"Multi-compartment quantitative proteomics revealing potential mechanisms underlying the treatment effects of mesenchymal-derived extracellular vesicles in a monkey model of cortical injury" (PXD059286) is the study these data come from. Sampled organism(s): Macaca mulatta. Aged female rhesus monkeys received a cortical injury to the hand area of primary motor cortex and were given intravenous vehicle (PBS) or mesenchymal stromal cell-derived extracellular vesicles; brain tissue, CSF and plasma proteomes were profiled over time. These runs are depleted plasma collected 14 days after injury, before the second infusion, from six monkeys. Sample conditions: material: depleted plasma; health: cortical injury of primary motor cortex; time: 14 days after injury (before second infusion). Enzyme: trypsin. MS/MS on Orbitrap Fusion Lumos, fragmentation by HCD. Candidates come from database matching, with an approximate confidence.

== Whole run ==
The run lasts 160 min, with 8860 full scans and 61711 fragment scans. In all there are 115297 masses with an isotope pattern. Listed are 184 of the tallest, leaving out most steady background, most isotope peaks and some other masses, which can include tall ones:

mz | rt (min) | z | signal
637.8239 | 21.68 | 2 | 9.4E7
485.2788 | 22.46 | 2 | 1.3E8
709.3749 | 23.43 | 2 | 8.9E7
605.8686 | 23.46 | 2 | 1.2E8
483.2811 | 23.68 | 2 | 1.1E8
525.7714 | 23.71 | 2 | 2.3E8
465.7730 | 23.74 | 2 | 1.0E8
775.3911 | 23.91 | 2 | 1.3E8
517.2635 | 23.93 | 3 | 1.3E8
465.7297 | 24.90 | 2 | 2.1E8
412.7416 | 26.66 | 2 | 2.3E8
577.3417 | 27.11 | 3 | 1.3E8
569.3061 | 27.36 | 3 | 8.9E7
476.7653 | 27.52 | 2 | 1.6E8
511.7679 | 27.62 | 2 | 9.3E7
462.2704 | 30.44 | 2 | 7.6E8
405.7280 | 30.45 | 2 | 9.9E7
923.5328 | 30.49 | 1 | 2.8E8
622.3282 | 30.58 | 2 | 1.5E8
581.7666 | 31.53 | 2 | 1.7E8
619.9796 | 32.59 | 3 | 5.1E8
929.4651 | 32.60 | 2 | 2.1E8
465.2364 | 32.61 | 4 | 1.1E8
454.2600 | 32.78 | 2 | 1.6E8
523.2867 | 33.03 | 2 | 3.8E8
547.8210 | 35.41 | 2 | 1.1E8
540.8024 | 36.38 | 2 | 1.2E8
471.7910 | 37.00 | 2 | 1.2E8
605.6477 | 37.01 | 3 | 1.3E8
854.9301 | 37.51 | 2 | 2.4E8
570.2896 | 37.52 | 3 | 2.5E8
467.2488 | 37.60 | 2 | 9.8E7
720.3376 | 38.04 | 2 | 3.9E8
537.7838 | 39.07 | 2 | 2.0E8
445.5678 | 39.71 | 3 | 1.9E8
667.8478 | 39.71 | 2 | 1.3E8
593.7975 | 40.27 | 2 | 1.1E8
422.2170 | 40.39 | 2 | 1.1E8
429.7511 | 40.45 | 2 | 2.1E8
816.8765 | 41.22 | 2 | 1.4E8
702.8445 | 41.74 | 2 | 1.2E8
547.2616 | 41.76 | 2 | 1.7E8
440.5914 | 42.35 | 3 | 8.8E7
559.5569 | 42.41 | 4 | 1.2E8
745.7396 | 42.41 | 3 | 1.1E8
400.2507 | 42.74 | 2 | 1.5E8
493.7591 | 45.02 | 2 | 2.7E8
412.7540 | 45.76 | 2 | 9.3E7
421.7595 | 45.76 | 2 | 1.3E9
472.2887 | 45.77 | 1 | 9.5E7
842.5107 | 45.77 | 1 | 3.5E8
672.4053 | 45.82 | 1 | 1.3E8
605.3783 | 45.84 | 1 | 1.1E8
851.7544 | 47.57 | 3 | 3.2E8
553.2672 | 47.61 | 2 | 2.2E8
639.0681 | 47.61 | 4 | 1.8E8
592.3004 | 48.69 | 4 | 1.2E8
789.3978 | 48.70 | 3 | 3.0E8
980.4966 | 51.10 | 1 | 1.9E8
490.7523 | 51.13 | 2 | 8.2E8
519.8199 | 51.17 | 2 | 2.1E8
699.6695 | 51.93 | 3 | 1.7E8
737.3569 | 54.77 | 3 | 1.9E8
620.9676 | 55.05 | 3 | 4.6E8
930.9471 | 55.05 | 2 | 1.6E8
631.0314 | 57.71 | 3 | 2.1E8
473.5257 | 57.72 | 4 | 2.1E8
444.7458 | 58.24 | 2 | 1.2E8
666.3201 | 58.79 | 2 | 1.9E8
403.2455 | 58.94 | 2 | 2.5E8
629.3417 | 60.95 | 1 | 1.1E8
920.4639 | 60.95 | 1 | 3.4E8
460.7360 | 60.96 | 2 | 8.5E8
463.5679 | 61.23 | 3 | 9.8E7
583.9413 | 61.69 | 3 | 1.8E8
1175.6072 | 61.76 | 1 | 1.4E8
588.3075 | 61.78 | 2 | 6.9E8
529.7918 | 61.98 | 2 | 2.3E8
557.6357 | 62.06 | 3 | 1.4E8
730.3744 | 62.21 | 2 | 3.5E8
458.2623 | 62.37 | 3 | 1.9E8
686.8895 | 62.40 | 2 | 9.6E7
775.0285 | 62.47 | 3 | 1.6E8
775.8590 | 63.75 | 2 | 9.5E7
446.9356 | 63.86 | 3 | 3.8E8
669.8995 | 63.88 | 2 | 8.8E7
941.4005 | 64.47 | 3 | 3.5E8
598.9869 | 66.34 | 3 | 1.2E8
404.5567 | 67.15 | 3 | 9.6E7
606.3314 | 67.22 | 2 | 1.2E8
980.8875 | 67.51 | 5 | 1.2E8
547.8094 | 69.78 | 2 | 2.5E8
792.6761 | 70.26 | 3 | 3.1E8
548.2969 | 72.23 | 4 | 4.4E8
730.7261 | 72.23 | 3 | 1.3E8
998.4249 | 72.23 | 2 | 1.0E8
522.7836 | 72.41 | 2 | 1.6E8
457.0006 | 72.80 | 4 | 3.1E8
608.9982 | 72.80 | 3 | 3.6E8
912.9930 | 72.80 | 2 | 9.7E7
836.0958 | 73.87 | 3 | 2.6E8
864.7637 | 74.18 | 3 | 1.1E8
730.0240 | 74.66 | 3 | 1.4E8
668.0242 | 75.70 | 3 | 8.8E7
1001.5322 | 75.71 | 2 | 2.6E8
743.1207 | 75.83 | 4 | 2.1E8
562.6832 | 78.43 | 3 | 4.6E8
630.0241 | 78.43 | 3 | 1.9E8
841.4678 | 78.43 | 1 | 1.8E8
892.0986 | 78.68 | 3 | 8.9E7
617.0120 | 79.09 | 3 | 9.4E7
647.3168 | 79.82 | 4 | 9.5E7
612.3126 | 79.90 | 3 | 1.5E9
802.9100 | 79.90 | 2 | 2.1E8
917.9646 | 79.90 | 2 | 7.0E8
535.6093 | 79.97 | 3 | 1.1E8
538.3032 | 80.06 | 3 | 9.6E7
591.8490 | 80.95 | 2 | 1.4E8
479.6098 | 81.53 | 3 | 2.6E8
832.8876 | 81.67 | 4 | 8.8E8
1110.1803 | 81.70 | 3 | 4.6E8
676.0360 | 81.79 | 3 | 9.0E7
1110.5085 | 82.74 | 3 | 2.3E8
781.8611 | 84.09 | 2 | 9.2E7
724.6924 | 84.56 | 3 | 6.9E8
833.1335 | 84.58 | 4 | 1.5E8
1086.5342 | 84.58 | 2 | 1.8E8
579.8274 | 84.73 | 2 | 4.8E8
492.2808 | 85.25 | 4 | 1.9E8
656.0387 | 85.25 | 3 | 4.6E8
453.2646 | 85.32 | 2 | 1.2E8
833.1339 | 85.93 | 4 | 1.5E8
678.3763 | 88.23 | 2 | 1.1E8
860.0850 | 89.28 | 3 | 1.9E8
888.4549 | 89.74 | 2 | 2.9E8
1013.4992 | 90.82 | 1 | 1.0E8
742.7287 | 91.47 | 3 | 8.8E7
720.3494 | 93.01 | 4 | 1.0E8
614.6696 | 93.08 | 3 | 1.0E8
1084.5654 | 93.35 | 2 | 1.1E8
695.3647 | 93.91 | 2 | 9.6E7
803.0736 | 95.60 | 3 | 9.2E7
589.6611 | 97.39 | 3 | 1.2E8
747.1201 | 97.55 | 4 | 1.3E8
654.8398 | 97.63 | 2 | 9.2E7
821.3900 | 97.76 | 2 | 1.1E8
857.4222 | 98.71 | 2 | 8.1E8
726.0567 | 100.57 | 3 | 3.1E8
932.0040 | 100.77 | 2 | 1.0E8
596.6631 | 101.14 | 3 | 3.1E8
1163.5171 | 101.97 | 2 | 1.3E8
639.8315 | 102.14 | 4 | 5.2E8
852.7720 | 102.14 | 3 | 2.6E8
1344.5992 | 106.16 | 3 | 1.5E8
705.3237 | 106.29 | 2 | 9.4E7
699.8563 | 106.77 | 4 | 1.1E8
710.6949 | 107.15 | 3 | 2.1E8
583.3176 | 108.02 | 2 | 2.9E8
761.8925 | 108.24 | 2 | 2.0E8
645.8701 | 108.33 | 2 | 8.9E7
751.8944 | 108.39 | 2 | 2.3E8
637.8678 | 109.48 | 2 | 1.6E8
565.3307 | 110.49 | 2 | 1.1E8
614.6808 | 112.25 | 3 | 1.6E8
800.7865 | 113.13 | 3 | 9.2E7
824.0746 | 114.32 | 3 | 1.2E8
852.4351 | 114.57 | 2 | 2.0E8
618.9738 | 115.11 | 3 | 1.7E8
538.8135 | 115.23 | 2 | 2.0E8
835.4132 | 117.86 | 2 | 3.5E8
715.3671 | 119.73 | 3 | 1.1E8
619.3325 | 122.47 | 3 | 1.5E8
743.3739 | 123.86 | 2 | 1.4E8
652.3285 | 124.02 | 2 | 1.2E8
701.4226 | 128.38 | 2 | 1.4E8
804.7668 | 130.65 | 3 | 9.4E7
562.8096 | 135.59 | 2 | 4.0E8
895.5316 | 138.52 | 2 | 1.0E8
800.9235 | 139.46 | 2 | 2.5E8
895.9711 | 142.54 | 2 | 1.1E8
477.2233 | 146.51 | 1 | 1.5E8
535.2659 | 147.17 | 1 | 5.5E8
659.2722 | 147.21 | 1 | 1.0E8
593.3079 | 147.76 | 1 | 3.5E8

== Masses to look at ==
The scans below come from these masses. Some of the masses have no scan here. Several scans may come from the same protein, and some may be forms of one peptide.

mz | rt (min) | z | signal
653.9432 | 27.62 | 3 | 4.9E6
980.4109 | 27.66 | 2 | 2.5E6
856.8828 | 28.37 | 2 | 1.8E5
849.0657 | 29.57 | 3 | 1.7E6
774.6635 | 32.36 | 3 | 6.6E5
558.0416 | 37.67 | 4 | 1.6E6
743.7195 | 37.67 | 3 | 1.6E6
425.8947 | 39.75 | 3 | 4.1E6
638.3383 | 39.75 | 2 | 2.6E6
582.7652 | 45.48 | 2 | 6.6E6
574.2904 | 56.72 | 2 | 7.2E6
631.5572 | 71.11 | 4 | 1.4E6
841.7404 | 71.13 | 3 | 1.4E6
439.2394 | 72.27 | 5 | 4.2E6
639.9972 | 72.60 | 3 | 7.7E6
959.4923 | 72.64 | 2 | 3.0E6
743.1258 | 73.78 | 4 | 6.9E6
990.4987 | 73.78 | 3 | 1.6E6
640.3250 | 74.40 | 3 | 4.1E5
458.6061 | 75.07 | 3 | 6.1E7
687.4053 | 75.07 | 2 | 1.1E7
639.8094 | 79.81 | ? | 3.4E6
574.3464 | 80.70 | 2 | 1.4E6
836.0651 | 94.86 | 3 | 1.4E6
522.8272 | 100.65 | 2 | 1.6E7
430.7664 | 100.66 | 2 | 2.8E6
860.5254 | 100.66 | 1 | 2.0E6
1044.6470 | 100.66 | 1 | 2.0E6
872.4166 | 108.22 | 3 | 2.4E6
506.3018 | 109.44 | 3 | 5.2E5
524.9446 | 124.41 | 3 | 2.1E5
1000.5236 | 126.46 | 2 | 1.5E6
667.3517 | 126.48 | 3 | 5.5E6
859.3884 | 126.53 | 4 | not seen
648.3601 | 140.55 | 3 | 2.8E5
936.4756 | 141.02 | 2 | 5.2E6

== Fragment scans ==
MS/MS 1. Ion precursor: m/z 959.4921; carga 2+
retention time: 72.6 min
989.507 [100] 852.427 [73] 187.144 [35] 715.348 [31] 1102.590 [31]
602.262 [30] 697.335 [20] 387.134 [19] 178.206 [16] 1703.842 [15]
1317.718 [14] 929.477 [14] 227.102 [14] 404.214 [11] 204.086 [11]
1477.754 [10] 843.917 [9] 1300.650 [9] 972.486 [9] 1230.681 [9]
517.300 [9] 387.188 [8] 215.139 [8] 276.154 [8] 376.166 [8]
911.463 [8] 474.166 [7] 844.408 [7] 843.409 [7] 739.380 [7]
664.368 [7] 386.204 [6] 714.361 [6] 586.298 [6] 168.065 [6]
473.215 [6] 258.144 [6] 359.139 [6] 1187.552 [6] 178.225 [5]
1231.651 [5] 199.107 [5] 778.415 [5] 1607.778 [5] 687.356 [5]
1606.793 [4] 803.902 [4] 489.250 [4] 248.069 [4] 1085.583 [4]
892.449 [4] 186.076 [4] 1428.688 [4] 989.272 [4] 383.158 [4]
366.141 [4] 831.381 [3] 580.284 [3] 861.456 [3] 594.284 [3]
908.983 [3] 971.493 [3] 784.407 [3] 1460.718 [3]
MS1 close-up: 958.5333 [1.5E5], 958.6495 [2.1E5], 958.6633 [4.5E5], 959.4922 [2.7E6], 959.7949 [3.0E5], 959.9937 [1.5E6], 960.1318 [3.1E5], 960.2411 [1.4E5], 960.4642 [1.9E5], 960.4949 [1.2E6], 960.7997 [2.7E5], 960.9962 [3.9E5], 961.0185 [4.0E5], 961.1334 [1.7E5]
Call: TLPEC[+57.0215]SKLPNNFLQEK
Confidence: 0.99
Marked peaks: {"276.154": "y2", "404.214": "y3", "517.300": "y4", "664.368": "y5", "778.415": "y6", "892.449": "y7", "989.507": "y8", "1102.590": "y9", "1230.681": "y10", "1317.718": "y11", "1477.754": "y12", "739.380": "y12++", "1606.793": "y13", "803.902": "y13++", "1703.842": "y14", "852.427": "y14++", "215.139": "b2", "929.477": "b8", "258.144": "y2-H2O", "386.204": "y3-H2O", "387.188": "y3-NH3", "971.493": "y8-H2O", "972.486": "y8-NH3", "1460.718": "y12-NH3", "843.917": "y14-NH3++", "911.463": "b8-H2O", "187.144": "a2", "199.107": "internal-PE-CO", "227.102": "internal-PE", "248.069": "internal-C[+57.0215]S", "376.166": "internal-C[+57.0215]SK", "387.134": "internal-PEC[+57.0215]", "473.215": "internal-PNNF", "474.166": "internal-PEC[+57.0215]S", "489.250": "internal-C[+57.0215]SKL", "586.298": "internal-PNNFL", "602.262": "internal-PEC[+57.0215]SK", "714.361": "internal-PNNFLQ", "715.348": "internal-PEC[+57.0215]SKL"}

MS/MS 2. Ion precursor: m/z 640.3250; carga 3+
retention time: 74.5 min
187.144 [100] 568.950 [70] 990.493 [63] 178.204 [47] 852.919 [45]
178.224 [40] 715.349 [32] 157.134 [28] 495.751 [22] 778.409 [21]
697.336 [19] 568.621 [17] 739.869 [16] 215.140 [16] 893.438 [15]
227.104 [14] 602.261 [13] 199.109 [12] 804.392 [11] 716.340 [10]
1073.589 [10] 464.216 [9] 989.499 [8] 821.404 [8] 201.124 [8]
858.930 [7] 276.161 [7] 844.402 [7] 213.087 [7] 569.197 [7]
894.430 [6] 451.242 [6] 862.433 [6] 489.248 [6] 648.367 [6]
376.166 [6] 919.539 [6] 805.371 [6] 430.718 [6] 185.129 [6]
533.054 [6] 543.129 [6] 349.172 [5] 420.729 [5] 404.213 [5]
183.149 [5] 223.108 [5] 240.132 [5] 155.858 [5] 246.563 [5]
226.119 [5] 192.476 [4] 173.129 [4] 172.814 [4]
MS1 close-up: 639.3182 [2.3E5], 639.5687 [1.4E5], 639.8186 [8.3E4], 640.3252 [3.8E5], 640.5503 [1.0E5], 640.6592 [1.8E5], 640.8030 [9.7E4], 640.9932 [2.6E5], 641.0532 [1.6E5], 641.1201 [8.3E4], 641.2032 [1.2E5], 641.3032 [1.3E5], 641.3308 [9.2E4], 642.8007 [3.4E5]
Compared with scan 1, the neutral mass is about 0.98 Da heavier. Shared peaks include scan 1's b2, y2, y3 and y6. Shifted by that mass, divided by the ion's charge: scan 1's y7 to 893.438, y8 to 990.493, y12++ to 739.869, y13++ to 804.392, y14++ to 852.919.
Call: TLPEC[+57.0215]SKLPN[+0.9840]NFLQEK
Confidence: 0.95
Marked peaks: {"276.161": "y2", "404.213": "y3", "778.409": "y6", "893.438": "y7", "990.493": "y8", "495.751": "y8++", "739.869": "y12++", "804.392": "y13++", "852.919": "y14++", "568.950": "y14+++", "215.140": "b2", "844.402": "y14-NH3++", "187.144": "a2", "199.109": "internal-PE-CO", "213.087": "internal-PN[+0.9840]", "227.104": "internal-PE", "376.166": "internal-C[+57.0215]SK", "489.248": "internal-C[+57.0215]SKL", "602.261": "internal-PEC[+57.0215]SK", "715.349": "internal-PEC[+57.0215]SKL"}

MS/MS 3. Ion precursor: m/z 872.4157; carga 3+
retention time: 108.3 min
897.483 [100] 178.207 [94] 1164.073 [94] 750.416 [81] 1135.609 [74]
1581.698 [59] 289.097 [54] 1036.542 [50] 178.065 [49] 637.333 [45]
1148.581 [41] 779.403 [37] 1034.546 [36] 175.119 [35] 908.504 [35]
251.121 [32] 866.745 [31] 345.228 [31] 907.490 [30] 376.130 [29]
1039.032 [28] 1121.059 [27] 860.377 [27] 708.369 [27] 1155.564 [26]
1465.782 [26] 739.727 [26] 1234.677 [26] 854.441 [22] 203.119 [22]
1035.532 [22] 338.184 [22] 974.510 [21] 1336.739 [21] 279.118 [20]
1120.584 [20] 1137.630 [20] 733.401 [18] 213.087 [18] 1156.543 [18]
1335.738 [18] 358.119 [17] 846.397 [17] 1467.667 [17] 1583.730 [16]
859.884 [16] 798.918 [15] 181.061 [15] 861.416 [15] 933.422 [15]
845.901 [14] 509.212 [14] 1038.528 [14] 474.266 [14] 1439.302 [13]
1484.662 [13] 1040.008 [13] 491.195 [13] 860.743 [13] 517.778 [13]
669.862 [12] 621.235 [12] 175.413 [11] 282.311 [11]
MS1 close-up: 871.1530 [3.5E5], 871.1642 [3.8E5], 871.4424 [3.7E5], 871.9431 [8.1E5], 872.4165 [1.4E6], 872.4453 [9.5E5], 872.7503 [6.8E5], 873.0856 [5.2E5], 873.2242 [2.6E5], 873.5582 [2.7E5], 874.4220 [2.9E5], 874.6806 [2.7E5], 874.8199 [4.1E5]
Call: C[+57.0215]QSYESNRESLLNHFLYEVAR
Confidence: 0.99
Marked peaks: {"175.119": "y1", "345.228": "y3", "474.266": "y4", "637.333": "y5", "750.416": "y6", "897.483": "y7", "1034.546": "y8", "517.778": "y8++", "1148.581": "y9", "974.510": "y16++", "1039.032": "y17++", "1164.073": "y19++", "289.097": "b2", "376.130": "b3", "1467.667": "b12", "1581.698": "b13", "859.884": "b14++", "933.422": "b15++", "733.401": "y6-NH3", "1155.564": "y19-NH3++", "358.119": "b3-H2O", "866.745": "precursor-NH3+++"}
Another precursor seems to contribute: FMETVVEKALQEYR/2 at m/z 871.94, with b2 279.118, y2 338.184, b4 509.212, y5 708.369, y6 779.403, y8 1036.542, y9 1135.609, y10 1234.677, y11 1335.738

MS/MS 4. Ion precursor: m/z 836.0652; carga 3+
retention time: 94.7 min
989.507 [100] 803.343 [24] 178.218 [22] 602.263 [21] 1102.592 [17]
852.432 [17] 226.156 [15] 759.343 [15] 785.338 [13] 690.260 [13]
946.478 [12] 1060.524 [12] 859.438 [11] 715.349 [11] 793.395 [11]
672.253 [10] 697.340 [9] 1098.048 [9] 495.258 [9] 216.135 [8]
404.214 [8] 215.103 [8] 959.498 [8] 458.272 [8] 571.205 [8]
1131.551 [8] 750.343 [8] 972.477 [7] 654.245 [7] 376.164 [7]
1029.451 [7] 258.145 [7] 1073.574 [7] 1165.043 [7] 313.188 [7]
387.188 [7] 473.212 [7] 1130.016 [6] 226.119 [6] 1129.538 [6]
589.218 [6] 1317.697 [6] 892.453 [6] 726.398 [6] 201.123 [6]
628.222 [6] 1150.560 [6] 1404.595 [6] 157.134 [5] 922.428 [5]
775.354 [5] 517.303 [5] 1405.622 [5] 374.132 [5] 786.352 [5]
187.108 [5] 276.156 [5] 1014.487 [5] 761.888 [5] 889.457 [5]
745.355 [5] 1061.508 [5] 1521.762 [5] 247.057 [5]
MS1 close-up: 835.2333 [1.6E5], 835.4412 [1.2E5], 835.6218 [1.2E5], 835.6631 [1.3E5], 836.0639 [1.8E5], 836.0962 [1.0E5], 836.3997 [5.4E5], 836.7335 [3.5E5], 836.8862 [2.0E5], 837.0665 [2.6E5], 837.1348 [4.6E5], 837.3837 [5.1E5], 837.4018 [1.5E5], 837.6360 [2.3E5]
Against scan 1, this peptide measures about 588.20 Da heavier. Shared peaks include scan 1's y2, y3, y4, y7, y8, y9 and y14++. Moved by the same mass: scan 1's b2 to 803.343 (b7 here).
Call: C[+39.9949]MADKTLPEC[+57.0215]SKLPNNFLQEK
Confidence: 0.70
Lower-ranked matches: anything else, probability 0.30
Marked peaks: {"276.156": "y2", "404.214": "y3", "517.303": "y4", "892.453": "y7", "989.507": "y8", "495.258": "y8++", "1102.592": "y9", "852.432": "y14++", "959.498": "y16++", "589.218": "b5", "690.260": "b6", "803.343": "b7", "1029.451": "b9", "1404.595": "b12", "759.343": "b13++", "258.145": "y2-H2O", "387.188": "y3-NH3", "972.477": "y8-NH3", "571.205": "b5-H2O", "672.253": "b6-H2O", "785.338": "b7-H2O", "750.343": "b13-H2O++", "247.057": "a2", "775.354": "a7", "216.135": "internal-SK", "376.164": "internal-C[+57.0215]SK", "473.212": "internal-PNNF", "602.263": "internal-PEC[+57.0215]SK", "715.349": "internal-PEC[+57.0215]SKL"}

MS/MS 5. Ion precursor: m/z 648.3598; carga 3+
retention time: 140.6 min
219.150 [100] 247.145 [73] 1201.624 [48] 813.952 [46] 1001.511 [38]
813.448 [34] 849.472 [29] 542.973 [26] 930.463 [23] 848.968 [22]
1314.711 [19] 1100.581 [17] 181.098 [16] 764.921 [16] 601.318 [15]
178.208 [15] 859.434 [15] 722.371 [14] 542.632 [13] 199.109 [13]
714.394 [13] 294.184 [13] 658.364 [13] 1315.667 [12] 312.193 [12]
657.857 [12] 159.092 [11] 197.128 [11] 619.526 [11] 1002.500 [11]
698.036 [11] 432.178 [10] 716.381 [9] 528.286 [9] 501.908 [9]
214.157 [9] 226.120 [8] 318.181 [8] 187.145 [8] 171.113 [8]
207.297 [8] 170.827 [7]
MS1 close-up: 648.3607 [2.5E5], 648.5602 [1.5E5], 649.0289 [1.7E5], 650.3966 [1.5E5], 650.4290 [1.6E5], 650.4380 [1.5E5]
Call: VFAPTLLTVAAHFEEVAK
Confidence: 0.99
Marked peaks: {"722.371": "y6", "859.434": "y7", "930.463": "y8", "1001.511": "y9", "1100.581": "y10", "1201.624": "y11", "601.318": "y11++", "1314.711": "y12", "657.857": "y12++", "714.394": "y13++", "764.921": "y14++", "813.448": "y15++", "542.632": "y15+++", "848.968": "y16++", "247.145": "b2", "318.181": "b3", "219.150": "a2", "171.113": "internal-VA", "181.098": "internal-PT-H2O", "199.109": "internal-PT", "294.184": "internal-PTL-H2O", "312.193": "internal-PTL", "658.364": "y12++ 13C", "813.952": "y15++ 13C", "849.472": "y16++ 13C"}

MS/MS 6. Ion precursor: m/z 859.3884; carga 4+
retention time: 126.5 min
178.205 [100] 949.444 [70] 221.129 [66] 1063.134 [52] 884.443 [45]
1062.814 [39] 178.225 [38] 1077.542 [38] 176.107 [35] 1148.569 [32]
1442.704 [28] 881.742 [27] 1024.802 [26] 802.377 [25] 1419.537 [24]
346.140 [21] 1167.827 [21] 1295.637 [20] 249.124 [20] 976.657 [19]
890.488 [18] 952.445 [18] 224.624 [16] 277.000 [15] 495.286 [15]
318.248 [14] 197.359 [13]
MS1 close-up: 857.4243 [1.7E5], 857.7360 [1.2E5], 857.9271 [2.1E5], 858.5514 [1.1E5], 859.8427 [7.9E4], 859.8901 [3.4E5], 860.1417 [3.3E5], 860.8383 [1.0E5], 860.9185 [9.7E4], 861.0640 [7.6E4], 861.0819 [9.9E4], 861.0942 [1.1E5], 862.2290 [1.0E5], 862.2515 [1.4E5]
Call: FTDSENVC[+57.0215]QERDADPDIFFAKFTFEYSR
Confidence: 0.90
Marked peaks: {"802.377": "y6", "949.444": "y7", "1077.542": "y8", "1148.569": "y9", "1295.637": "y10", "1442.704": "y11", "884.443": "y14++", "952.445": "y23+++", "1062.814": "y26+++", "249.124": "b2", "346.140": "b3-H2O", "221.129": "a2"}

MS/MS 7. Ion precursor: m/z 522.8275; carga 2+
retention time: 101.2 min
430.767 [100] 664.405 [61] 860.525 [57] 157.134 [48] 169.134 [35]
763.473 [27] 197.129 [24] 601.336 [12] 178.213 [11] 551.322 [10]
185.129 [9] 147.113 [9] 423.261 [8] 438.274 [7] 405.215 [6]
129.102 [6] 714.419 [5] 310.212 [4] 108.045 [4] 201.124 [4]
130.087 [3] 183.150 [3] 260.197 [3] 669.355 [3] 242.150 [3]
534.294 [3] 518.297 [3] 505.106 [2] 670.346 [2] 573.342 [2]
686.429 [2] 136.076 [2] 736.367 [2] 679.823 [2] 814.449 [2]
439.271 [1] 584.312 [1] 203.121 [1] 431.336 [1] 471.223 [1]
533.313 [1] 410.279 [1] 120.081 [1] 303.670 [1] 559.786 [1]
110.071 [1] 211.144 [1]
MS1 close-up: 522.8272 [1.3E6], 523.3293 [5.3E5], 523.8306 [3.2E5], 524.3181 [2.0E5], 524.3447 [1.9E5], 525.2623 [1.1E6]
Call: AIPVIQYLK
Confidence: 0.99
Marked peaks: {"147.113": "y1", "260.197": "y2", "423.261": "y3", "551.322": "y4", "664.405": "y5", "763.473": "y6", "860.525": "y7", "430.767": "y7++", "185.129": "b2", "129.102": "y1-H2O", "130.087": "y1-NH3", "533.313": "y4-H2O", "534.294": "y4-NH3", "157.134": "a2", "169.134": "internal-PV-CO", "183.150": "internal-IP-CO", "197.129": "internal-PV", "211.144": "internal-IP", "242.150": "internal-IQ", "310.212": "internal-IPV", "405.215": "internal-IQY", "438.274": "internal-PVIQ", "518.297": "internal-IQYL", "601.336": "internal-PVIQY", "714.419": "internal-PVIQYL", "136.076": "Imm-Y"}

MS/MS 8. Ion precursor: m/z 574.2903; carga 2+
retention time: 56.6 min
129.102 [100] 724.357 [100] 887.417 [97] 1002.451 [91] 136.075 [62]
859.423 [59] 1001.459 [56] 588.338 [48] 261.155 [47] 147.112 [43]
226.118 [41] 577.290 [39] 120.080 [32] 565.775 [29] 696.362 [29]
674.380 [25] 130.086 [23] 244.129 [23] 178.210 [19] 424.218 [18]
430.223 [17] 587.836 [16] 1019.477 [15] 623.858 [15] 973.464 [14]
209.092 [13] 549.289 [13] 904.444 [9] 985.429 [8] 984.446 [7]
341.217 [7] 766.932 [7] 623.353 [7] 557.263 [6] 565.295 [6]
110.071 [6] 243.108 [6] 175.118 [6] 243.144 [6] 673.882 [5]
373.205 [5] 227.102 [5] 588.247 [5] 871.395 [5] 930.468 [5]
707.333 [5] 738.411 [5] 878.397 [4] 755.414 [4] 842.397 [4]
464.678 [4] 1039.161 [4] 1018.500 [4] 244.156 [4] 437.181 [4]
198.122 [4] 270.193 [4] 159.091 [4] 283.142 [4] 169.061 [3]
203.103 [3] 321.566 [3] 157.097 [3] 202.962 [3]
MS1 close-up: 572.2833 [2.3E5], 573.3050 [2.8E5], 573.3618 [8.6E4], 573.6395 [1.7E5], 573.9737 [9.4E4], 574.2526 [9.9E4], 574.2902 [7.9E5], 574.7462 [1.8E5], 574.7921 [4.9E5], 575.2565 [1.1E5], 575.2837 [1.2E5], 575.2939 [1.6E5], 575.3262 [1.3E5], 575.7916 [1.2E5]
Call: RLC[+57.0215]FFYNK
Confidence: 0.99
Marked peaks: {"147.112": "y1", "261.155": "y2", "424.218": "y3", "270.193": "b2", "430.223": "b3", "577.290": "b4", "724.357": "b5", "887.417": "b6", "1001.459": "b7", "129.102": "y1-H2O", "130.086": "y1-NH3", "243.144": "y2-H2O", "244.129": "y2-NH3", "707.333": "b5-NH3", "984.446": "b7-NH3", "696.362": "a5", "859.423": "a6", "973.464": "a7", "565.775": "precursor-NH3++", "120.080": "Imm-F", "136.075": "Imm-Y"}

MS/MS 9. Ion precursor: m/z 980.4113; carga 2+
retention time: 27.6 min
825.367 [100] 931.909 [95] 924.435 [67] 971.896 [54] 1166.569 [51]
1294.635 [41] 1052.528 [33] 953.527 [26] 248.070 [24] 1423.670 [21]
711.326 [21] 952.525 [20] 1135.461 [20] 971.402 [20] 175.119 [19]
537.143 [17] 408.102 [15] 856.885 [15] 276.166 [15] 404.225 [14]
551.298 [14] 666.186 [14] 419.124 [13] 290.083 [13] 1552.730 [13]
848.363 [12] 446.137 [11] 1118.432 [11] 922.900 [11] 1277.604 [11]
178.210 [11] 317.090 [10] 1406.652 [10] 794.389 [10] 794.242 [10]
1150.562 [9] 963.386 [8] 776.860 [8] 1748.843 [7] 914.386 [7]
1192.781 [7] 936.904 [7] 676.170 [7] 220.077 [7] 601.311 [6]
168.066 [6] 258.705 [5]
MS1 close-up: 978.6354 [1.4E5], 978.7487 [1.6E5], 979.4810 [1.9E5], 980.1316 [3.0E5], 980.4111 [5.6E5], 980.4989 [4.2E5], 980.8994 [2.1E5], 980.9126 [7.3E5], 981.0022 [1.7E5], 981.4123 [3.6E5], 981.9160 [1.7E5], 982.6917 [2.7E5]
Call: SC[+57.0215]C[+57.0215]EEQNKVNC[+57.0215]FQTR
Confidence: 0.99
Marked peaks: {"175.119": "y1", "276.166": "y2", "404.225": "y3", "551.298": "y4", "711.326": "y5", "825.367": "y6", "924.435": "y7", "1052.528": "y8", "1166.569": "y9", "1294.635": "y10", "1423.670": "y11", "1552.730": "y12", "776.860": "y12++", "856.885": "y13++", "936.904": "y14++", "248.070": "b2", "408.102": "b3", "537.143": "b4", "666.186": "b5", "794.242": "b6", "1135.461": "b9", "1277.604": "y10-NH3", "1406.652": "y11-NH3", "848.363": "y13-NH3++", "1118.432": "b9-NH3", "220.077": "a2", "971.402": "precursor-H2O++", "971.896": "precursor-NH3++", "419.124": "internal-C[+57.0215]EE"}

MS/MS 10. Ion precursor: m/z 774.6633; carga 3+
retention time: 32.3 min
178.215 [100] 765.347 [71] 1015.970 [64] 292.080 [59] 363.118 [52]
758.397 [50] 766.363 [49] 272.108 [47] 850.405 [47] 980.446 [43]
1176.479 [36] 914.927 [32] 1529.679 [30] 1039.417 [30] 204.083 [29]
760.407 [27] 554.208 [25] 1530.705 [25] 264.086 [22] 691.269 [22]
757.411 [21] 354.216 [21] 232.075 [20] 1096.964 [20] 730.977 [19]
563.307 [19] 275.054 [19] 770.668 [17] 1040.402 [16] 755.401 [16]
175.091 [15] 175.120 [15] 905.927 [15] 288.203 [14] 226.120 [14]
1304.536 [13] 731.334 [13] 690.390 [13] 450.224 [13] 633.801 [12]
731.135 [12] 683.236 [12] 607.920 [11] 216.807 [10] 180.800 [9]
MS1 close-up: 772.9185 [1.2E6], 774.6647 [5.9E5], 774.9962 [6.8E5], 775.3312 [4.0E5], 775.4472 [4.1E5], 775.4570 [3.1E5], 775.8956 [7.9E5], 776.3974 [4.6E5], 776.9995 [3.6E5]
Call: MC[+57.0215]AMEGLPQKHNFSHC[+57.0215]C[+57.0215]SK
Confidence: 0.99
Marked peaks: {"554.208": "y4", "691.269": "y5", "1039.417": "y8", "1176.479": "y9", "1529.679": "y12", "765.347": "y12++", "850.405": "y14++", "914.927": "y15++", "980.446": "y16++", "1015.970": "y17++", "292.080": "b2", "363.118": "b3", "905.927": "y15-H2O++", "264.086": "a2", "204.083": "internal-C[+57.0215]A-CO", "226.120": "internal-PQ", "232.075": "internal-C[+57.0215]A", "354.216": "internal-PQK"}

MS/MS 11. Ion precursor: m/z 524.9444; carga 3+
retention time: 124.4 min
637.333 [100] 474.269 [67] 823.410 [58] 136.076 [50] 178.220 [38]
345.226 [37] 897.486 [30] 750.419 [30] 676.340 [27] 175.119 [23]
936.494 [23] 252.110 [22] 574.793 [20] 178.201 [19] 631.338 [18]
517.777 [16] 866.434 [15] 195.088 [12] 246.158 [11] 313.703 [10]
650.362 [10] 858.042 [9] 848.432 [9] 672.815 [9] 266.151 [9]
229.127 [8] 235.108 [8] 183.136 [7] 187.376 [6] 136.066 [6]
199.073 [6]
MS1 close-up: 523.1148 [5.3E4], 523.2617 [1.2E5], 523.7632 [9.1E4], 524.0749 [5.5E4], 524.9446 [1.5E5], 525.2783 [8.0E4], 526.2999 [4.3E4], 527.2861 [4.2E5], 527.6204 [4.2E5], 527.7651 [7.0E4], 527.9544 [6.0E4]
Relative to scan 3, the neutral mass is about 1042.41 Da lighter. Shared peaks include scan 3's y1, y3, y4, y5, y6, y7 and y8++.
Call: [-18.0106]-ESLLNHFLYEVAR
Confidence: 0.70
Lower-ranked matches: anything else, probability 0.30
Marked peaks: {"175.119": "y1", "246.158": "y2", "345.226": "y3", "474.269": "y4", "637.333": "y5", "750.419": "y6", "897.486": "y7", "517.777": "y8++", "574.793": "y9++", "631.338": "y10++", "199.073": "b2", "676.340": "b6", "823.410": "b7", "936.494": "b8", "229.127": "y2-NH3", "252.110": "internal-NH", "136.076": "Imm-Y"}

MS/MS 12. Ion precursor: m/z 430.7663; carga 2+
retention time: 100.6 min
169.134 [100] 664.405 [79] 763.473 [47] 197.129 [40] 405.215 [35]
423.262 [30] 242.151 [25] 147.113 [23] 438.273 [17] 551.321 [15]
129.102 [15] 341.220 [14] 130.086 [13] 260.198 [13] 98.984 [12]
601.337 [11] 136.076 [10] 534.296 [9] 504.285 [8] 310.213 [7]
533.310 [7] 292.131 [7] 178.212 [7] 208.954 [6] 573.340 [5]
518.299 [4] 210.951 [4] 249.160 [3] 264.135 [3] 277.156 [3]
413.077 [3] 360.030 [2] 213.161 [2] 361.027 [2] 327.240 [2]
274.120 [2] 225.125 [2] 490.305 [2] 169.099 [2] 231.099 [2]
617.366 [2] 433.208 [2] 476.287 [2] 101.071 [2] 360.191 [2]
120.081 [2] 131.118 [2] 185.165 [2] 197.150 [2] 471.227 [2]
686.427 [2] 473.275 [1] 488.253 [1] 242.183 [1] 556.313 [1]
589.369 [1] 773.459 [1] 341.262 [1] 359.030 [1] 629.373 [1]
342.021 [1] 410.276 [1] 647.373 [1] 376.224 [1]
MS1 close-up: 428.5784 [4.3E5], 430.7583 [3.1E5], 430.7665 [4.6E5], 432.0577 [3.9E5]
Compared with scan 7, the neutral mass is about 184.12 Da lighter. The two peak together, so the shorter may have broken off the longer in the ion source. The peaks in common include scan 7's y1, y2, y3, y4, y5 and y6.
Call: PVIQYLK
Confidence: 0.99
Marked peaks: {"147.113": "y1", "260.198": "y2", "423.262": "y3", "551.321": "y4", "664.405": "y5", "763.473": "y6", "197.129": "b2", "310.213": "b3", "438.273": "b4", "601.337": "b5", "129.102": "y1-H2O", "130.086": "y1-NH3", "533.310": "y4-H2O", "534.296": "y4-NH3", "647.373": "y5-NH3", "169.134": "a2", "410.276": "a4", "573.340": "a5", "185.165": "internal-VI-CO", "213.161": "internal-VI", "242.151": "internal-IQ", "249.160": "internal-YL-CO", "264.135": "internal-QY-CO", "277.156": "internal-YL", "292.131": "internal-QY", "341.220": "internal-VIQ", "405.215": "internal-IQY", "504.285": "internal-VIQY", "518.299": "internal-IQYL", "101.071": "Imm-Q", "136.076": "Imm-Y"}

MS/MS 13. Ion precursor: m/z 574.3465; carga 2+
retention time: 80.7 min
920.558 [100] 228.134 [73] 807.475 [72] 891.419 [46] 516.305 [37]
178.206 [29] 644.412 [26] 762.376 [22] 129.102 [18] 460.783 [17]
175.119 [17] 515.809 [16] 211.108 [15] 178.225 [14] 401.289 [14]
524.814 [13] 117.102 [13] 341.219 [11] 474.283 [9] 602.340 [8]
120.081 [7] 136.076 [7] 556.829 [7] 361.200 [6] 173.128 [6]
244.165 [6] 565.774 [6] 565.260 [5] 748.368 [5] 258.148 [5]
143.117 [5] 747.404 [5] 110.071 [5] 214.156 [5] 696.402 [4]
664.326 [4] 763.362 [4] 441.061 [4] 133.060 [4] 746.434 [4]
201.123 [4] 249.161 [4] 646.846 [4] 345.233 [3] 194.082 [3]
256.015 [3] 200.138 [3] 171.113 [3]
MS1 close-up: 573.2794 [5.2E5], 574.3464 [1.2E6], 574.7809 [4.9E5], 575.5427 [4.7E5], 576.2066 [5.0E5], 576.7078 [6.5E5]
Call: VQIYKDLLR
Confidence: 0.99
Marked peaks: {"175.119": "y1", "401.289": "y3", "644.412": "y5", "807.475": "y6", "920.558": "y7", "460.783": "y7++", "524.814": "y8++", "228.134": "b2", "341.219": "b3", "747.404": "b6", "515.809": "y8-H2O++", "211.108": "b2-NH3", "200.138": "a2", "136.076": "Imm-Y"}

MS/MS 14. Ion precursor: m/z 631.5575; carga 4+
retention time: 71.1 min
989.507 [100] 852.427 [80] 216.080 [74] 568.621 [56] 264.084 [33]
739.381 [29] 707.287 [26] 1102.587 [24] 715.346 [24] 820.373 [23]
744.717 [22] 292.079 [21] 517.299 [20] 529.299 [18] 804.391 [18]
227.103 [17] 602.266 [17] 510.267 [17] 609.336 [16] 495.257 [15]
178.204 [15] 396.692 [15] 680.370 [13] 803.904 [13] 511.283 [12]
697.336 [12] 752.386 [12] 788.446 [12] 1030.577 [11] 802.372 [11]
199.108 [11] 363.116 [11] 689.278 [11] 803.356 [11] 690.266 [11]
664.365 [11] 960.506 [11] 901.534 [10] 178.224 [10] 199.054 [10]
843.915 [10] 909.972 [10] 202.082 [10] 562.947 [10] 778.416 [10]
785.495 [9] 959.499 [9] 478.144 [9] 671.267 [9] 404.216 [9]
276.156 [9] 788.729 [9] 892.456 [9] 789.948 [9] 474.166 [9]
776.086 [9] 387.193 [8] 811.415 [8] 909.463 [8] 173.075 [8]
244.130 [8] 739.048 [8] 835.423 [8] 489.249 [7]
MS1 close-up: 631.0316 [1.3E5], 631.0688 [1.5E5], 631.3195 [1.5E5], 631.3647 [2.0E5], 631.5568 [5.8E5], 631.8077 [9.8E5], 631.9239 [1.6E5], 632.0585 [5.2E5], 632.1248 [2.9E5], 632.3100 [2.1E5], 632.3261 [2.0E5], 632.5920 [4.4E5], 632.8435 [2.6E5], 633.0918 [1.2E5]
Against scan 1, this peptide measures about 605.23 Da heavier. Shared peaks include that scan's y5, y6, y7, y8, y9, y12++, y13++ and y14++. Shifted by that mass: scan 1's b2 to 820.373 (b7 here).
Call: C[+57.0215]MADKTLPEC[+57.0215]SKLPNNFLQEK
Confidence: 0.99
Marked peaks: {"276.156": "y2", "404.216": "y3", "517.299": "y4", "664.365": "y5", "778.416": "y6", "892.456": "y7", "989.507": "y8", "495.257": "y8++", "1102.587": "y9", "739.381": "y12++", "803.904": "y13++", "852.427": "y14++", "568.621": "y14+++", "959.499": "y16++", "744.717": "y19+++", "292.079": "b2", "363.116": "b3", "478.144": "b4", "707.287": "b6", "820.373": "b7", "387.193": "y3-NH3", "843.915": "y14-NH3++", "689.278": "b6-H2O", "690.266": "b6-NH3", "264.084": "a2", "199.108": "internal-PE-CO", "227.103": "internal-PE", "244.130": "internal-DK", "474.166": "internal-PEC[+57.0215]S", "489.249": "internal-C[+57.0215]SKL", "602.266": "internal-PEC[+57.0215]SK", "715.346": "internal-PEC[+57.0215]SKL"}

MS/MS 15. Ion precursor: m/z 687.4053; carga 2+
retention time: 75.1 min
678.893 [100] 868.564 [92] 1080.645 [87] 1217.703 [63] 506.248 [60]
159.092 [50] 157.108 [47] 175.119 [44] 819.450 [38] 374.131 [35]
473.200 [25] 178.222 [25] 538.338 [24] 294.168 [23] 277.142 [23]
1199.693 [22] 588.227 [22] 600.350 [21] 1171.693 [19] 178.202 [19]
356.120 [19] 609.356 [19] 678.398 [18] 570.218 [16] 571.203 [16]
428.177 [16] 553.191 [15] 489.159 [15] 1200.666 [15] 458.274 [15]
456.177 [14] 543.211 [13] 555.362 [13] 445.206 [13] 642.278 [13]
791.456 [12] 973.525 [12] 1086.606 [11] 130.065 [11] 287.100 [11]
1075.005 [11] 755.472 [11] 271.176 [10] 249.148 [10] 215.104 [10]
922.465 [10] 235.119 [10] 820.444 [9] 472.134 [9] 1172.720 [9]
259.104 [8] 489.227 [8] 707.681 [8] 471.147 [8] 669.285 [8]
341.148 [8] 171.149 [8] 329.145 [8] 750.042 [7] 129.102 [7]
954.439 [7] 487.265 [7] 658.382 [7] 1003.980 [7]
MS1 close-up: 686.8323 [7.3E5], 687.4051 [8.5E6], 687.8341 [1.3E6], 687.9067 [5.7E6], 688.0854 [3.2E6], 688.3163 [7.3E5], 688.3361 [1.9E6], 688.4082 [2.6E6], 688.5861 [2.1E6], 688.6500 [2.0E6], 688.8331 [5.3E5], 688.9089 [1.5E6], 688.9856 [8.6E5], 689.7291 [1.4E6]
Call: RHPDLSIPGLLR
Confidence: 0.99
Marked peaks: {"175.119": "y1", "555.362": "y5", "755.472": "y7", "868.564": "y8", "1080.645": "y10", "1217.703": "y11", "609.356": "y11++", "294.168": "b2", "506.248": "b4", "819.450": "b7", "973.525": "b9", "487.265": "b9++", "1086.606": "b10", "1199.693": "b11", "600.350": "b11++", "157.108": "y1-H2O", "271.176": "y2-NH3", "538.338": "y5-NH3", "1200.666": "y11-NH3", "277.142": "b2-NH3", "791.456": "a7", "1171.693": "a11", "678.398": "precursor-H2O++", "678.893": "precursor-NH3++", "235.119": "internal-HP"}

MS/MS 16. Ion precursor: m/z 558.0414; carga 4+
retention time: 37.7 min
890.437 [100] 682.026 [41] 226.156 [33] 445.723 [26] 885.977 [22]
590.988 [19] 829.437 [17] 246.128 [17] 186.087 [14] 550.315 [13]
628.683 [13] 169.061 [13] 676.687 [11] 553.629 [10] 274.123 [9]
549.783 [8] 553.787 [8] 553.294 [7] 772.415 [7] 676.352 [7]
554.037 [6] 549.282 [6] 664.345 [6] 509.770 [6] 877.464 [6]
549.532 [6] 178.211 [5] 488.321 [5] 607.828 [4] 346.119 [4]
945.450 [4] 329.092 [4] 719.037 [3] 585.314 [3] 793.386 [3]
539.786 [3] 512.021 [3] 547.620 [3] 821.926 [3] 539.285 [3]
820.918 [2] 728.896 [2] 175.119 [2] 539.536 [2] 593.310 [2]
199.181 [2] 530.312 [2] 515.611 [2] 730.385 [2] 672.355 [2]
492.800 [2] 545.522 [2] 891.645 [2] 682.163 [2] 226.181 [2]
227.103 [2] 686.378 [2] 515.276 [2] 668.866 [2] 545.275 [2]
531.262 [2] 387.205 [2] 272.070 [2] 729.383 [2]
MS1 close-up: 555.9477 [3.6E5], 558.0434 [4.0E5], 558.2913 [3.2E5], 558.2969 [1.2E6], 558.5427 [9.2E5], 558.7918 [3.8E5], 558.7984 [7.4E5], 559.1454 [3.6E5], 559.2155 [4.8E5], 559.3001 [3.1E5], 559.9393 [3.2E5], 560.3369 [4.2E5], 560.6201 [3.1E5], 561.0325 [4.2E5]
Call: GQC[+57.0215]IINSNKDDRPKDLSLR
Confidence: 0.99
Marked peaks: {"175.119": "y1", "488.321": "y4", "492.800": "y8++", "550.315": "y9++", "607.828": "y10++", "728.896": "y12++", "772.415": "y13++", "515.276": "y13+++", "829.437": "y14++", "553.294": "y14+++", "885.977": "y15++", "590.988": "y15+++", "628.683": "y16+++", "682.026": "y17+++", "186.087": "b2", "346.119": "b3", "820.918": "y14-NH3++", "877.464": "y15-NH3++", "169.061": "b2-NH3", "329.092": "b3-NH3", "553.787": "precursor-NH3++++", "387.205": "internal-C[+57.0215]II", "515.611": "y13+++ 13C", "553.629": "y14+++ 13C", "554.037": "precursor-NH3++++ 13C"}

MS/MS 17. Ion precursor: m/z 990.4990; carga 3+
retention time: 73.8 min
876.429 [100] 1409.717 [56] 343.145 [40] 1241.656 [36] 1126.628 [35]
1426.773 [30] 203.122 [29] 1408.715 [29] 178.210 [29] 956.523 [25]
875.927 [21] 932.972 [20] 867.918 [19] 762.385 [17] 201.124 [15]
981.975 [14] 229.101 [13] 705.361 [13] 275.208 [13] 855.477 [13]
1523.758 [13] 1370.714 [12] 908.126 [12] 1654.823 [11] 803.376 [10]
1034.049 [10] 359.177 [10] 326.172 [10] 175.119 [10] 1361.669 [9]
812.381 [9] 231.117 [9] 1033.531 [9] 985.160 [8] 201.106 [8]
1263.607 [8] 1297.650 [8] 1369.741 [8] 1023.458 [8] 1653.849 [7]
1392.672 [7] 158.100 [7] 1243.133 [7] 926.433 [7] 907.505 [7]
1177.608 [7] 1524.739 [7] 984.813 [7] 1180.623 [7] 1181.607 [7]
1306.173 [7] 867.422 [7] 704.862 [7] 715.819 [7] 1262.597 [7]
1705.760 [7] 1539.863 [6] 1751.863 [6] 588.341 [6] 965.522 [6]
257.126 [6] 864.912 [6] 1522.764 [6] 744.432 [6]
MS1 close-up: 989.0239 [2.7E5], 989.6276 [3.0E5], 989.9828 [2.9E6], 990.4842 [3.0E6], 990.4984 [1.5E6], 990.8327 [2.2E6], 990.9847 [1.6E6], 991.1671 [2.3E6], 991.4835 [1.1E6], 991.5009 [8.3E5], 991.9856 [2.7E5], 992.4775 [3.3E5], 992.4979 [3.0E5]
Call: MVQQEC[+57.0215]KHFQNLGKDGLTYQYLIR
Confidence: 0.99
Marked peaks: {"175.119": "y1", "855.477": "y6", "956.523": "y7", "1126.628": "y9", "1241.656": "y10", "1369.741": "y11", "1426.773": "y12", "1539.863": "y13", "1033.531": "y17++", "1177.608": "y19++", "1306.173": "y21++", "231.117": "b2", "359.177": "b3", "715.819": "b11++", "864.912": "b14++", "1297.650": "y21-NH3++", "1361.669": "y22-NH3++", "1023.458": "b8-H2O", "203.122": "a2", "984.813": "precursor-NH3+++"}
Another precursor seems to contribute: DIPMNPMC[+57.0215]IYRSPEKK/2 at m/z 989.98, with y2 275.208, b3 326.172, y7 907.505, y9 1180.623, y11 1408.715, y12 1522.764

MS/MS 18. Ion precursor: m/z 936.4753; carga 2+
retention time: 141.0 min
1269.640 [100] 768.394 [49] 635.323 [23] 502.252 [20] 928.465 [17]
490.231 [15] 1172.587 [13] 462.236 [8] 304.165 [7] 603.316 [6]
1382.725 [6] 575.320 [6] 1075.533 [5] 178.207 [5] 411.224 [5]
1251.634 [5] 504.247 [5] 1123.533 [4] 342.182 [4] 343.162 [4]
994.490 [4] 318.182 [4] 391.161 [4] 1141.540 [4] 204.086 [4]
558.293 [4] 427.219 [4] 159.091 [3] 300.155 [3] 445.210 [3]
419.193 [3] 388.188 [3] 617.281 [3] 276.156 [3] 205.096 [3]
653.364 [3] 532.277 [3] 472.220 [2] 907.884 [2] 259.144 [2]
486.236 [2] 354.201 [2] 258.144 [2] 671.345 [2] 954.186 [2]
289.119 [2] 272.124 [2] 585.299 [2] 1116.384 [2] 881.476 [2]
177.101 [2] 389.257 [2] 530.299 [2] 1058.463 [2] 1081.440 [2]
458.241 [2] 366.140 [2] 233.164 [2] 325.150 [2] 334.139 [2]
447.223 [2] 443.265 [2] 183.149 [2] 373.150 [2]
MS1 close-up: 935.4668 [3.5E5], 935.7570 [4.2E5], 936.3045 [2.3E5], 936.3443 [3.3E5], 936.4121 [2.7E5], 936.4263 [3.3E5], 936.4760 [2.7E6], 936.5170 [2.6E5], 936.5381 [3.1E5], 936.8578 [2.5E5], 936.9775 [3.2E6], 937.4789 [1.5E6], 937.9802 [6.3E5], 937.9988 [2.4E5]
Call: ADVGFLPPFPTLDPEEK
Confidence: 0.99
Marked peaks: {"276.156": "y2", "502.252": "y4", "617.281": "y5", "928.465": "y8", "1075.533": "y9", "1172.587": "y10", "1269.640": "y11", "635.323": "y11++", "1382.725": "y12", "343.162": "b4", "490.231": "b5", "603.316": "b6", "1251.634": "y11-H2O", "325.150": "b4-H2O", "472.220": "b5-H2O", "585.299": "b6-H2O", "258.144": "a3", "462.236": "a5", "575.320": "a6", "177.101": "internal-GF-CO", "205.096": "internal-GF", "272.124": "internal-DVG", "304.165": "internal-VGF", "318.182": "internal-GFL", "342.182": "internal-PPF", "419.193": "internal-DVGF", "427.219": "internal-PTLD", "653.364": "internal-PPFPTL", "671.345": "internal-PFPTLD"}

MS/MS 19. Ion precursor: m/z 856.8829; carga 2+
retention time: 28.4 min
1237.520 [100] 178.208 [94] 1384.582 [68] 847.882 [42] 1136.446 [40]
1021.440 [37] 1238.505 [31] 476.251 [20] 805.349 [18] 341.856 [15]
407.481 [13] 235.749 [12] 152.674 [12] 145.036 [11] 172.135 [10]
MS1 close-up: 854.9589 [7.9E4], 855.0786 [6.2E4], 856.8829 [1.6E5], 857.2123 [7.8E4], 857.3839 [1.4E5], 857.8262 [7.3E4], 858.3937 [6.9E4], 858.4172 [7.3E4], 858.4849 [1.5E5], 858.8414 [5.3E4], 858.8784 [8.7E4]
Call: EAKFTDSENVC[+57.0215]QER
Confidence: 0.90
Marked peaks: {"805.349": "y6", "1021.440": "y8", "1136.446": "y9", "1237.520": "y10", "1384.582": "y11", "476.251": "b4", "847.882": "precursor-H2O++"}

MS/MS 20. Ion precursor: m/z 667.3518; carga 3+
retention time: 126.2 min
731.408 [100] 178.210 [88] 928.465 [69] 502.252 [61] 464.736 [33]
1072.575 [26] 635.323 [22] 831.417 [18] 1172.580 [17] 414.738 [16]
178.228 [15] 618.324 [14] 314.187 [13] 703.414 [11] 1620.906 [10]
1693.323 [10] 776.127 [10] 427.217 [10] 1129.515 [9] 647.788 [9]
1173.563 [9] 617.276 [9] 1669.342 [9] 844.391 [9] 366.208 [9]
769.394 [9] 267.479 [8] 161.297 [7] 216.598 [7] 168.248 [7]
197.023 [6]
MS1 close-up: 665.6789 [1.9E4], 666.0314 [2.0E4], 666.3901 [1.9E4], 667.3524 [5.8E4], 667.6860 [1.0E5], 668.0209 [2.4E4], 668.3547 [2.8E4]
Compared with scan 18, this peptide measures about 128.10 Da heavier. The peaks in common include scan 18's y4, y5, y8, y10 and y11++. Shifted by that mass: that scan's b5 to 618.324 (b6 here), b6 to 731.408 (b7 here).
Call: KADVGFLPPFPTLDPEEK
Confidence: 0.90
Marked peaks: {"502.252": "y4", "617.276": "y5", "831.417": "y7", "928.465": "y8", "464.736": "y8++", "1172.580": "y10", "635.323": "y11++", "618.324": "b6", "731.408": "b7", "366.208": "b7++", "414.738": "b8++", "1072.575": "b10", "703.414": "a7", "427.217": "internal-PTLD"}

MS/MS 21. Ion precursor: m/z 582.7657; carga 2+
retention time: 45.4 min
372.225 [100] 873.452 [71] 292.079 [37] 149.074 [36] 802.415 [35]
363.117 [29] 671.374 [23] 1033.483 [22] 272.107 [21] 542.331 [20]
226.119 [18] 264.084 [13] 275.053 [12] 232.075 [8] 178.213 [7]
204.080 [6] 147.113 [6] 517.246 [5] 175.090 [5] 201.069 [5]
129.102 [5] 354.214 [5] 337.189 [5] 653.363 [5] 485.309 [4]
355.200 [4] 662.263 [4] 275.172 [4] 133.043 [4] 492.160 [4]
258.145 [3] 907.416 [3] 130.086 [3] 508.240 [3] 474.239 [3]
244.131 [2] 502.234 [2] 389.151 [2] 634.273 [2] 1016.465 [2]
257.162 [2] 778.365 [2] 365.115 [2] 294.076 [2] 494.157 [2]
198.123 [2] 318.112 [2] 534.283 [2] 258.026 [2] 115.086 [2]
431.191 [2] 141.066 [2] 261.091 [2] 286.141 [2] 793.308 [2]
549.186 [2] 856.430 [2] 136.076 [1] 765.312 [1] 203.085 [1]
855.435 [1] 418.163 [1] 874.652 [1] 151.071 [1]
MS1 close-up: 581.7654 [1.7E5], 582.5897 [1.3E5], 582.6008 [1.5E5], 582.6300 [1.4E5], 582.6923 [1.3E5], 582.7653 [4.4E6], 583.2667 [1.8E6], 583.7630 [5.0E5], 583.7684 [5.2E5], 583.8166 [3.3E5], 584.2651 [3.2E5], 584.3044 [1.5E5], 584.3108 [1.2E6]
Relative to scan 10, this peptide measures about 1157.45 Da lighter. The peaks in common include that scan's b2 and b3. Moved by the same mass: that scan's y12 to 372.225 (y3 here).
Call: MC[+57.0215]AMEGLPQK
Confidence: 0.99
Marked peaks: {"147.113": "y1", "275.172": "y2", "372.225": "y3", "485.309": "y4", "542.331": "y5", "671.374": "y6", "802.415": "y7", "873.452": "y8", "1033.483": "y9", "517.246": "y9++", "292.079": "b2", "363.117": "b3", "494.157": "b4", "793.308": "b7", "129.102": "y1-H2O", "130.086": "y1-NH3", "257.162": "y2-H2O", "258.145": "y2-NH3", "354.214": "y3-H2O", "355.200": "y3-NH3", "653.363": "y6-H2O", "855.435": "y8-H2O", "856.430": "y8-NH3", "1016.465": "y9-NH3", "508.240": "y9-H2O++", "264.084": "a2", "765.312": "a7", "175.090": "internal-AM-CO", "198.123": "internal-PQ-CO", "203.085": "internal-AM", "204.080": "internal-C[+57.0215]A-CO", "226.119": "internal-PQ", "232.075": "internal-C[+57.0215]A", "261.091": "internal-ME", "318.112": "internal-MEG", "389.151": "internal-AMEG", "492.160": "internal-C[+57.0215]AME", "133.043": "Imm-C(cam)"}

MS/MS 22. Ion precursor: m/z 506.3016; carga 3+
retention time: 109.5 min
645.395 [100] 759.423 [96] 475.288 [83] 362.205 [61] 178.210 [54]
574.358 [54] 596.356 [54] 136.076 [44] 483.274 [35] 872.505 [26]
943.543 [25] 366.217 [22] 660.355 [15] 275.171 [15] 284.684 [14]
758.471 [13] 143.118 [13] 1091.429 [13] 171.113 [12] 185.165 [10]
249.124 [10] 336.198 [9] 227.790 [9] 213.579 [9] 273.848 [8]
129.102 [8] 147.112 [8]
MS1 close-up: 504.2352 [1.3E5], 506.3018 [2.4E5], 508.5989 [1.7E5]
Call: VVHFIYIAVLSQK
Confidence: 0.99
Marked peaks: {"147.112": "y1", "275.171": "y2", "362.205": "y3", "475.288": "y4", "574.358": "y5", "645.395": "y6", "758.471": "y7", "483.274": "b4", "596.356": "b5", "759.423": "b6", "872.505": "b7", "943.543": "b8", "129.102": "y1-H2O", "143.118": "internal-AV-CO", "171.113": "internal-AV", "136.076": "Imm-Y"}

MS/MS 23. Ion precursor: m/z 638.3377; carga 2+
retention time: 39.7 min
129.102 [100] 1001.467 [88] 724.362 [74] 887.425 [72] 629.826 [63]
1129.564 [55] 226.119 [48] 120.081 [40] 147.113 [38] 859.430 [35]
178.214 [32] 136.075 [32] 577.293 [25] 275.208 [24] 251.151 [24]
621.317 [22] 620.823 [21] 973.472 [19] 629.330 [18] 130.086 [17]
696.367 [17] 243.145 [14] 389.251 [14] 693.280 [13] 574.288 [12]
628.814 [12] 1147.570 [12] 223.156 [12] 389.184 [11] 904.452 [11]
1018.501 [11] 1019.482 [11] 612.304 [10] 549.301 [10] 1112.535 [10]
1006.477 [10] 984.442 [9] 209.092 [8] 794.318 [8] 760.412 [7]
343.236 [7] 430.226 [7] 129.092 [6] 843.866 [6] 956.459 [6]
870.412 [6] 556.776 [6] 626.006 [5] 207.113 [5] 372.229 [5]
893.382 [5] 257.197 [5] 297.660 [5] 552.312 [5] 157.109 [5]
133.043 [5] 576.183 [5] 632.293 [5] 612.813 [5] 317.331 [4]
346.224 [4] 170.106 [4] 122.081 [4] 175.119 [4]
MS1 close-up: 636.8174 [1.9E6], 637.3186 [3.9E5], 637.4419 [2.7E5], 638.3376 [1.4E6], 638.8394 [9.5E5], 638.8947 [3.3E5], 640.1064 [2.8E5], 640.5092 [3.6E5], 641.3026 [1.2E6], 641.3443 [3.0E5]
Against scan 8, the neutral mass is about 128.09 Da heavier. Recurring here: scan 8's b3, b4, b5, b6, b7 and y1. Moved by the same mass: that scan's y2 to 389.251 (y3 here), y3 to 552.312 (y4 here).
Call: RLC[+57.0215]FFYNKK
Confidence: 0.99
Marked peaks: {"147.113": "y1", "275.208": "y2", "389.251": "y3", "552.312": "y4", "1006.477": "y7", "430.226": "b3", "577.293": "b4", "724.362": "b5", "887.425": "b6", "1001.467": "b7", "1129.564": "b8", "129.102": "y1-H2O", "130.086": "y1-NH3", "257.197": "y2-H2O", "372.229": "y3-NH3", "984.442": "b7-NH3", "1112.535": "b8-NH3", "556.776": "b8-NH3++", "549.301": "a4", "696.367": "a5", "859.430": "a6", "973.472": "a7", "629.330": "precursor-H2O++", "629.826": "precursor-NH3++", "243.145": "internal-NK", "120.081": "Imm-F", "133.043": "Imm-C(cam)", "136.075": "Imm-Y"}

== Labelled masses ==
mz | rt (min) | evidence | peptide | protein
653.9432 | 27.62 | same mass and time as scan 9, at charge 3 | SC[+57.0215]C[+57.0215]EEQNKVNC[+57.0215]FQTR | Alpha-albumin (G7MT38)
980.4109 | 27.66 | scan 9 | SC[+57.0215]C[+57.0215]EEQNKVNC[+57.0215]FQTR | Alpha-albumin (G7MT38)
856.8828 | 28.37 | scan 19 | EAKFTDSENVC[+57.0215]QER | Alpha-albumin (G7MT38)
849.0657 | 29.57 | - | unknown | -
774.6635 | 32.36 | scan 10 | MC[+57.0215]AMEGLPQKHNFSHC[+57.0215]C[+57.0215]SK | Alpha-albumin (G7MT38)
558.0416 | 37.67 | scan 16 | GQC[+57.0215]IINSNKDDRPKDLSLR | Alpha-albumin (G7MT38)
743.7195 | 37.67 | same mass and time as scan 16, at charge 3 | GQC[+57.0215]IINSNKDDRPKDLSLR | Alpha-albumin (G7MT38)
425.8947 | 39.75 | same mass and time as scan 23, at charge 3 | RLC[+57.0215]FFYNKK | Alpha-albumin (G7MT38)
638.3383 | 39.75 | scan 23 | RLC[+57.0215]FFYNKK | Alpha-albumin (G7MT38)
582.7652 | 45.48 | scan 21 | MC[+57.0215]AMEGLPQK | Alpha-albumin (G7MT38)
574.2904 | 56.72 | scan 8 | RLC[+57.0215]FFYNK | Alpha-albumin (G7MT38)
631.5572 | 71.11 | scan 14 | C[+57.0215]MADKTLPEC[+57.0215]SKLPNNFLQEK | Alpha-albumin (G7MT38)
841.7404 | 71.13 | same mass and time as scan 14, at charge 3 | C[+57.0215]MADKTLPEC[+57.0215]SKLPNNFLQEK | Alpha-albumin (G7MT38)
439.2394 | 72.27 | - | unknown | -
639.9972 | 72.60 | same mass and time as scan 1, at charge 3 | TLPEC[+57.0215]SKLPNNFLQEK | Alpha-albumin (G7MT38)
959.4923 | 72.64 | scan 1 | TLPEC[+57.0215]SKLPNNFLQEK | Alpha-albumin (G7MT38)
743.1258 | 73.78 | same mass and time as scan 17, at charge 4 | MVQQEC[+57.0215]KHFQNLGKDGLTYQYLIR | Alpha-albumin (G7MT38)
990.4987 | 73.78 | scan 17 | MVQQEC[+57.0215]KHFQNLGKDGLTYQYLIR | Alpha-albumin (G7MT38)
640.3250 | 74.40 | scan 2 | TLPEC[+57.0215]SKLPN[+0.9840]NFLQEK | Alpha-albumin (G7MT38)
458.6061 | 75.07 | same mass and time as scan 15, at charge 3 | RHPDLSIPGLLR | Alpha-albumin (G7MT38)
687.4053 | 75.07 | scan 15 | RHPDLSIPGLLR | Alpha-albumin (G7MT38)
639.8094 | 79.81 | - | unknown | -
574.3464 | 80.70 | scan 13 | VQIYKDLLR | Alpha-albumin (G7MT38)
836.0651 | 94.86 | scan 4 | C[+39.9949]MADKTLPEC[+57.0215]SKLPNNFLQEK (uncertain) | Alpha-albumin (G7MT38), if the peptide is right
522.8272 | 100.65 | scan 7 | AIPVIQYLK | Alpha-albumin (G7MT38)
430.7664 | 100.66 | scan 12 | PVIQYLK | Alpha-albumin (G7MT38)
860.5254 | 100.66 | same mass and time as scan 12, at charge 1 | PVIQYLK | Alpha-albumin (G7MT38)
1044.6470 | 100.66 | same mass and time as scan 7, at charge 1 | AIPVIQYLK | Alpha-albumin (G7MT38)
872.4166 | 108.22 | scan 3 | C[+57.0215]QSYESNRESLLNHFLYEVAR | Alpha-albumin (G7MT38)
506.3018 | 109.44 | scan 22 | VVHFIYIAVLSQK | Alpha-albumin (G7MT38)
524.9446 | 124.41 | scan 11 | [-18.0106]-ESLLNHFLYEVAR (uncertain) | Alpha-albumin (G7MT38), if the peptide is right
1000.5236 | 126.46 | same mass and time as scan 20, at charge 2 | KADVGFLPPFPTLDPEEK | Alpha-albumin (G7MT38)
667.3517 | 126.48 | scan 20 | KADVGFLPPFPTLDPEEK | Alpha-albumin (G7MT38)
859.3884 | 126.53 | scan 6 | FTDSENVC[+57.0215]QERDADPDIFFAKFTFEYSR | Alpha-albumin (G7MT38)
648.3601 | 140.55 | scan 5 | VFAPTLLTVAAHFEEVAK | Alpha-albumin (G7MT38)
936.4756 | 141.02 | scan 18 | ADVGFLPPFPTLDPEEK | Alpha-albumin (G7MT38)

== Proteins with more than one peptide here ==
- Scans 1, 2, 3, 5, 6, 7, 8, 9, 10, 12, 13, 14, 15, 16, 17, 18, 19, 20, 21, 22 and 23: 20 peptides of Alpha-albumin (EGK_15801, G7MT38). These scans cover residues 74-113, 119-165, 170-211, 231-243, 308-369, 371-379 and 408-431 of its 596 residues. Scans 4 and 11 may belong here too.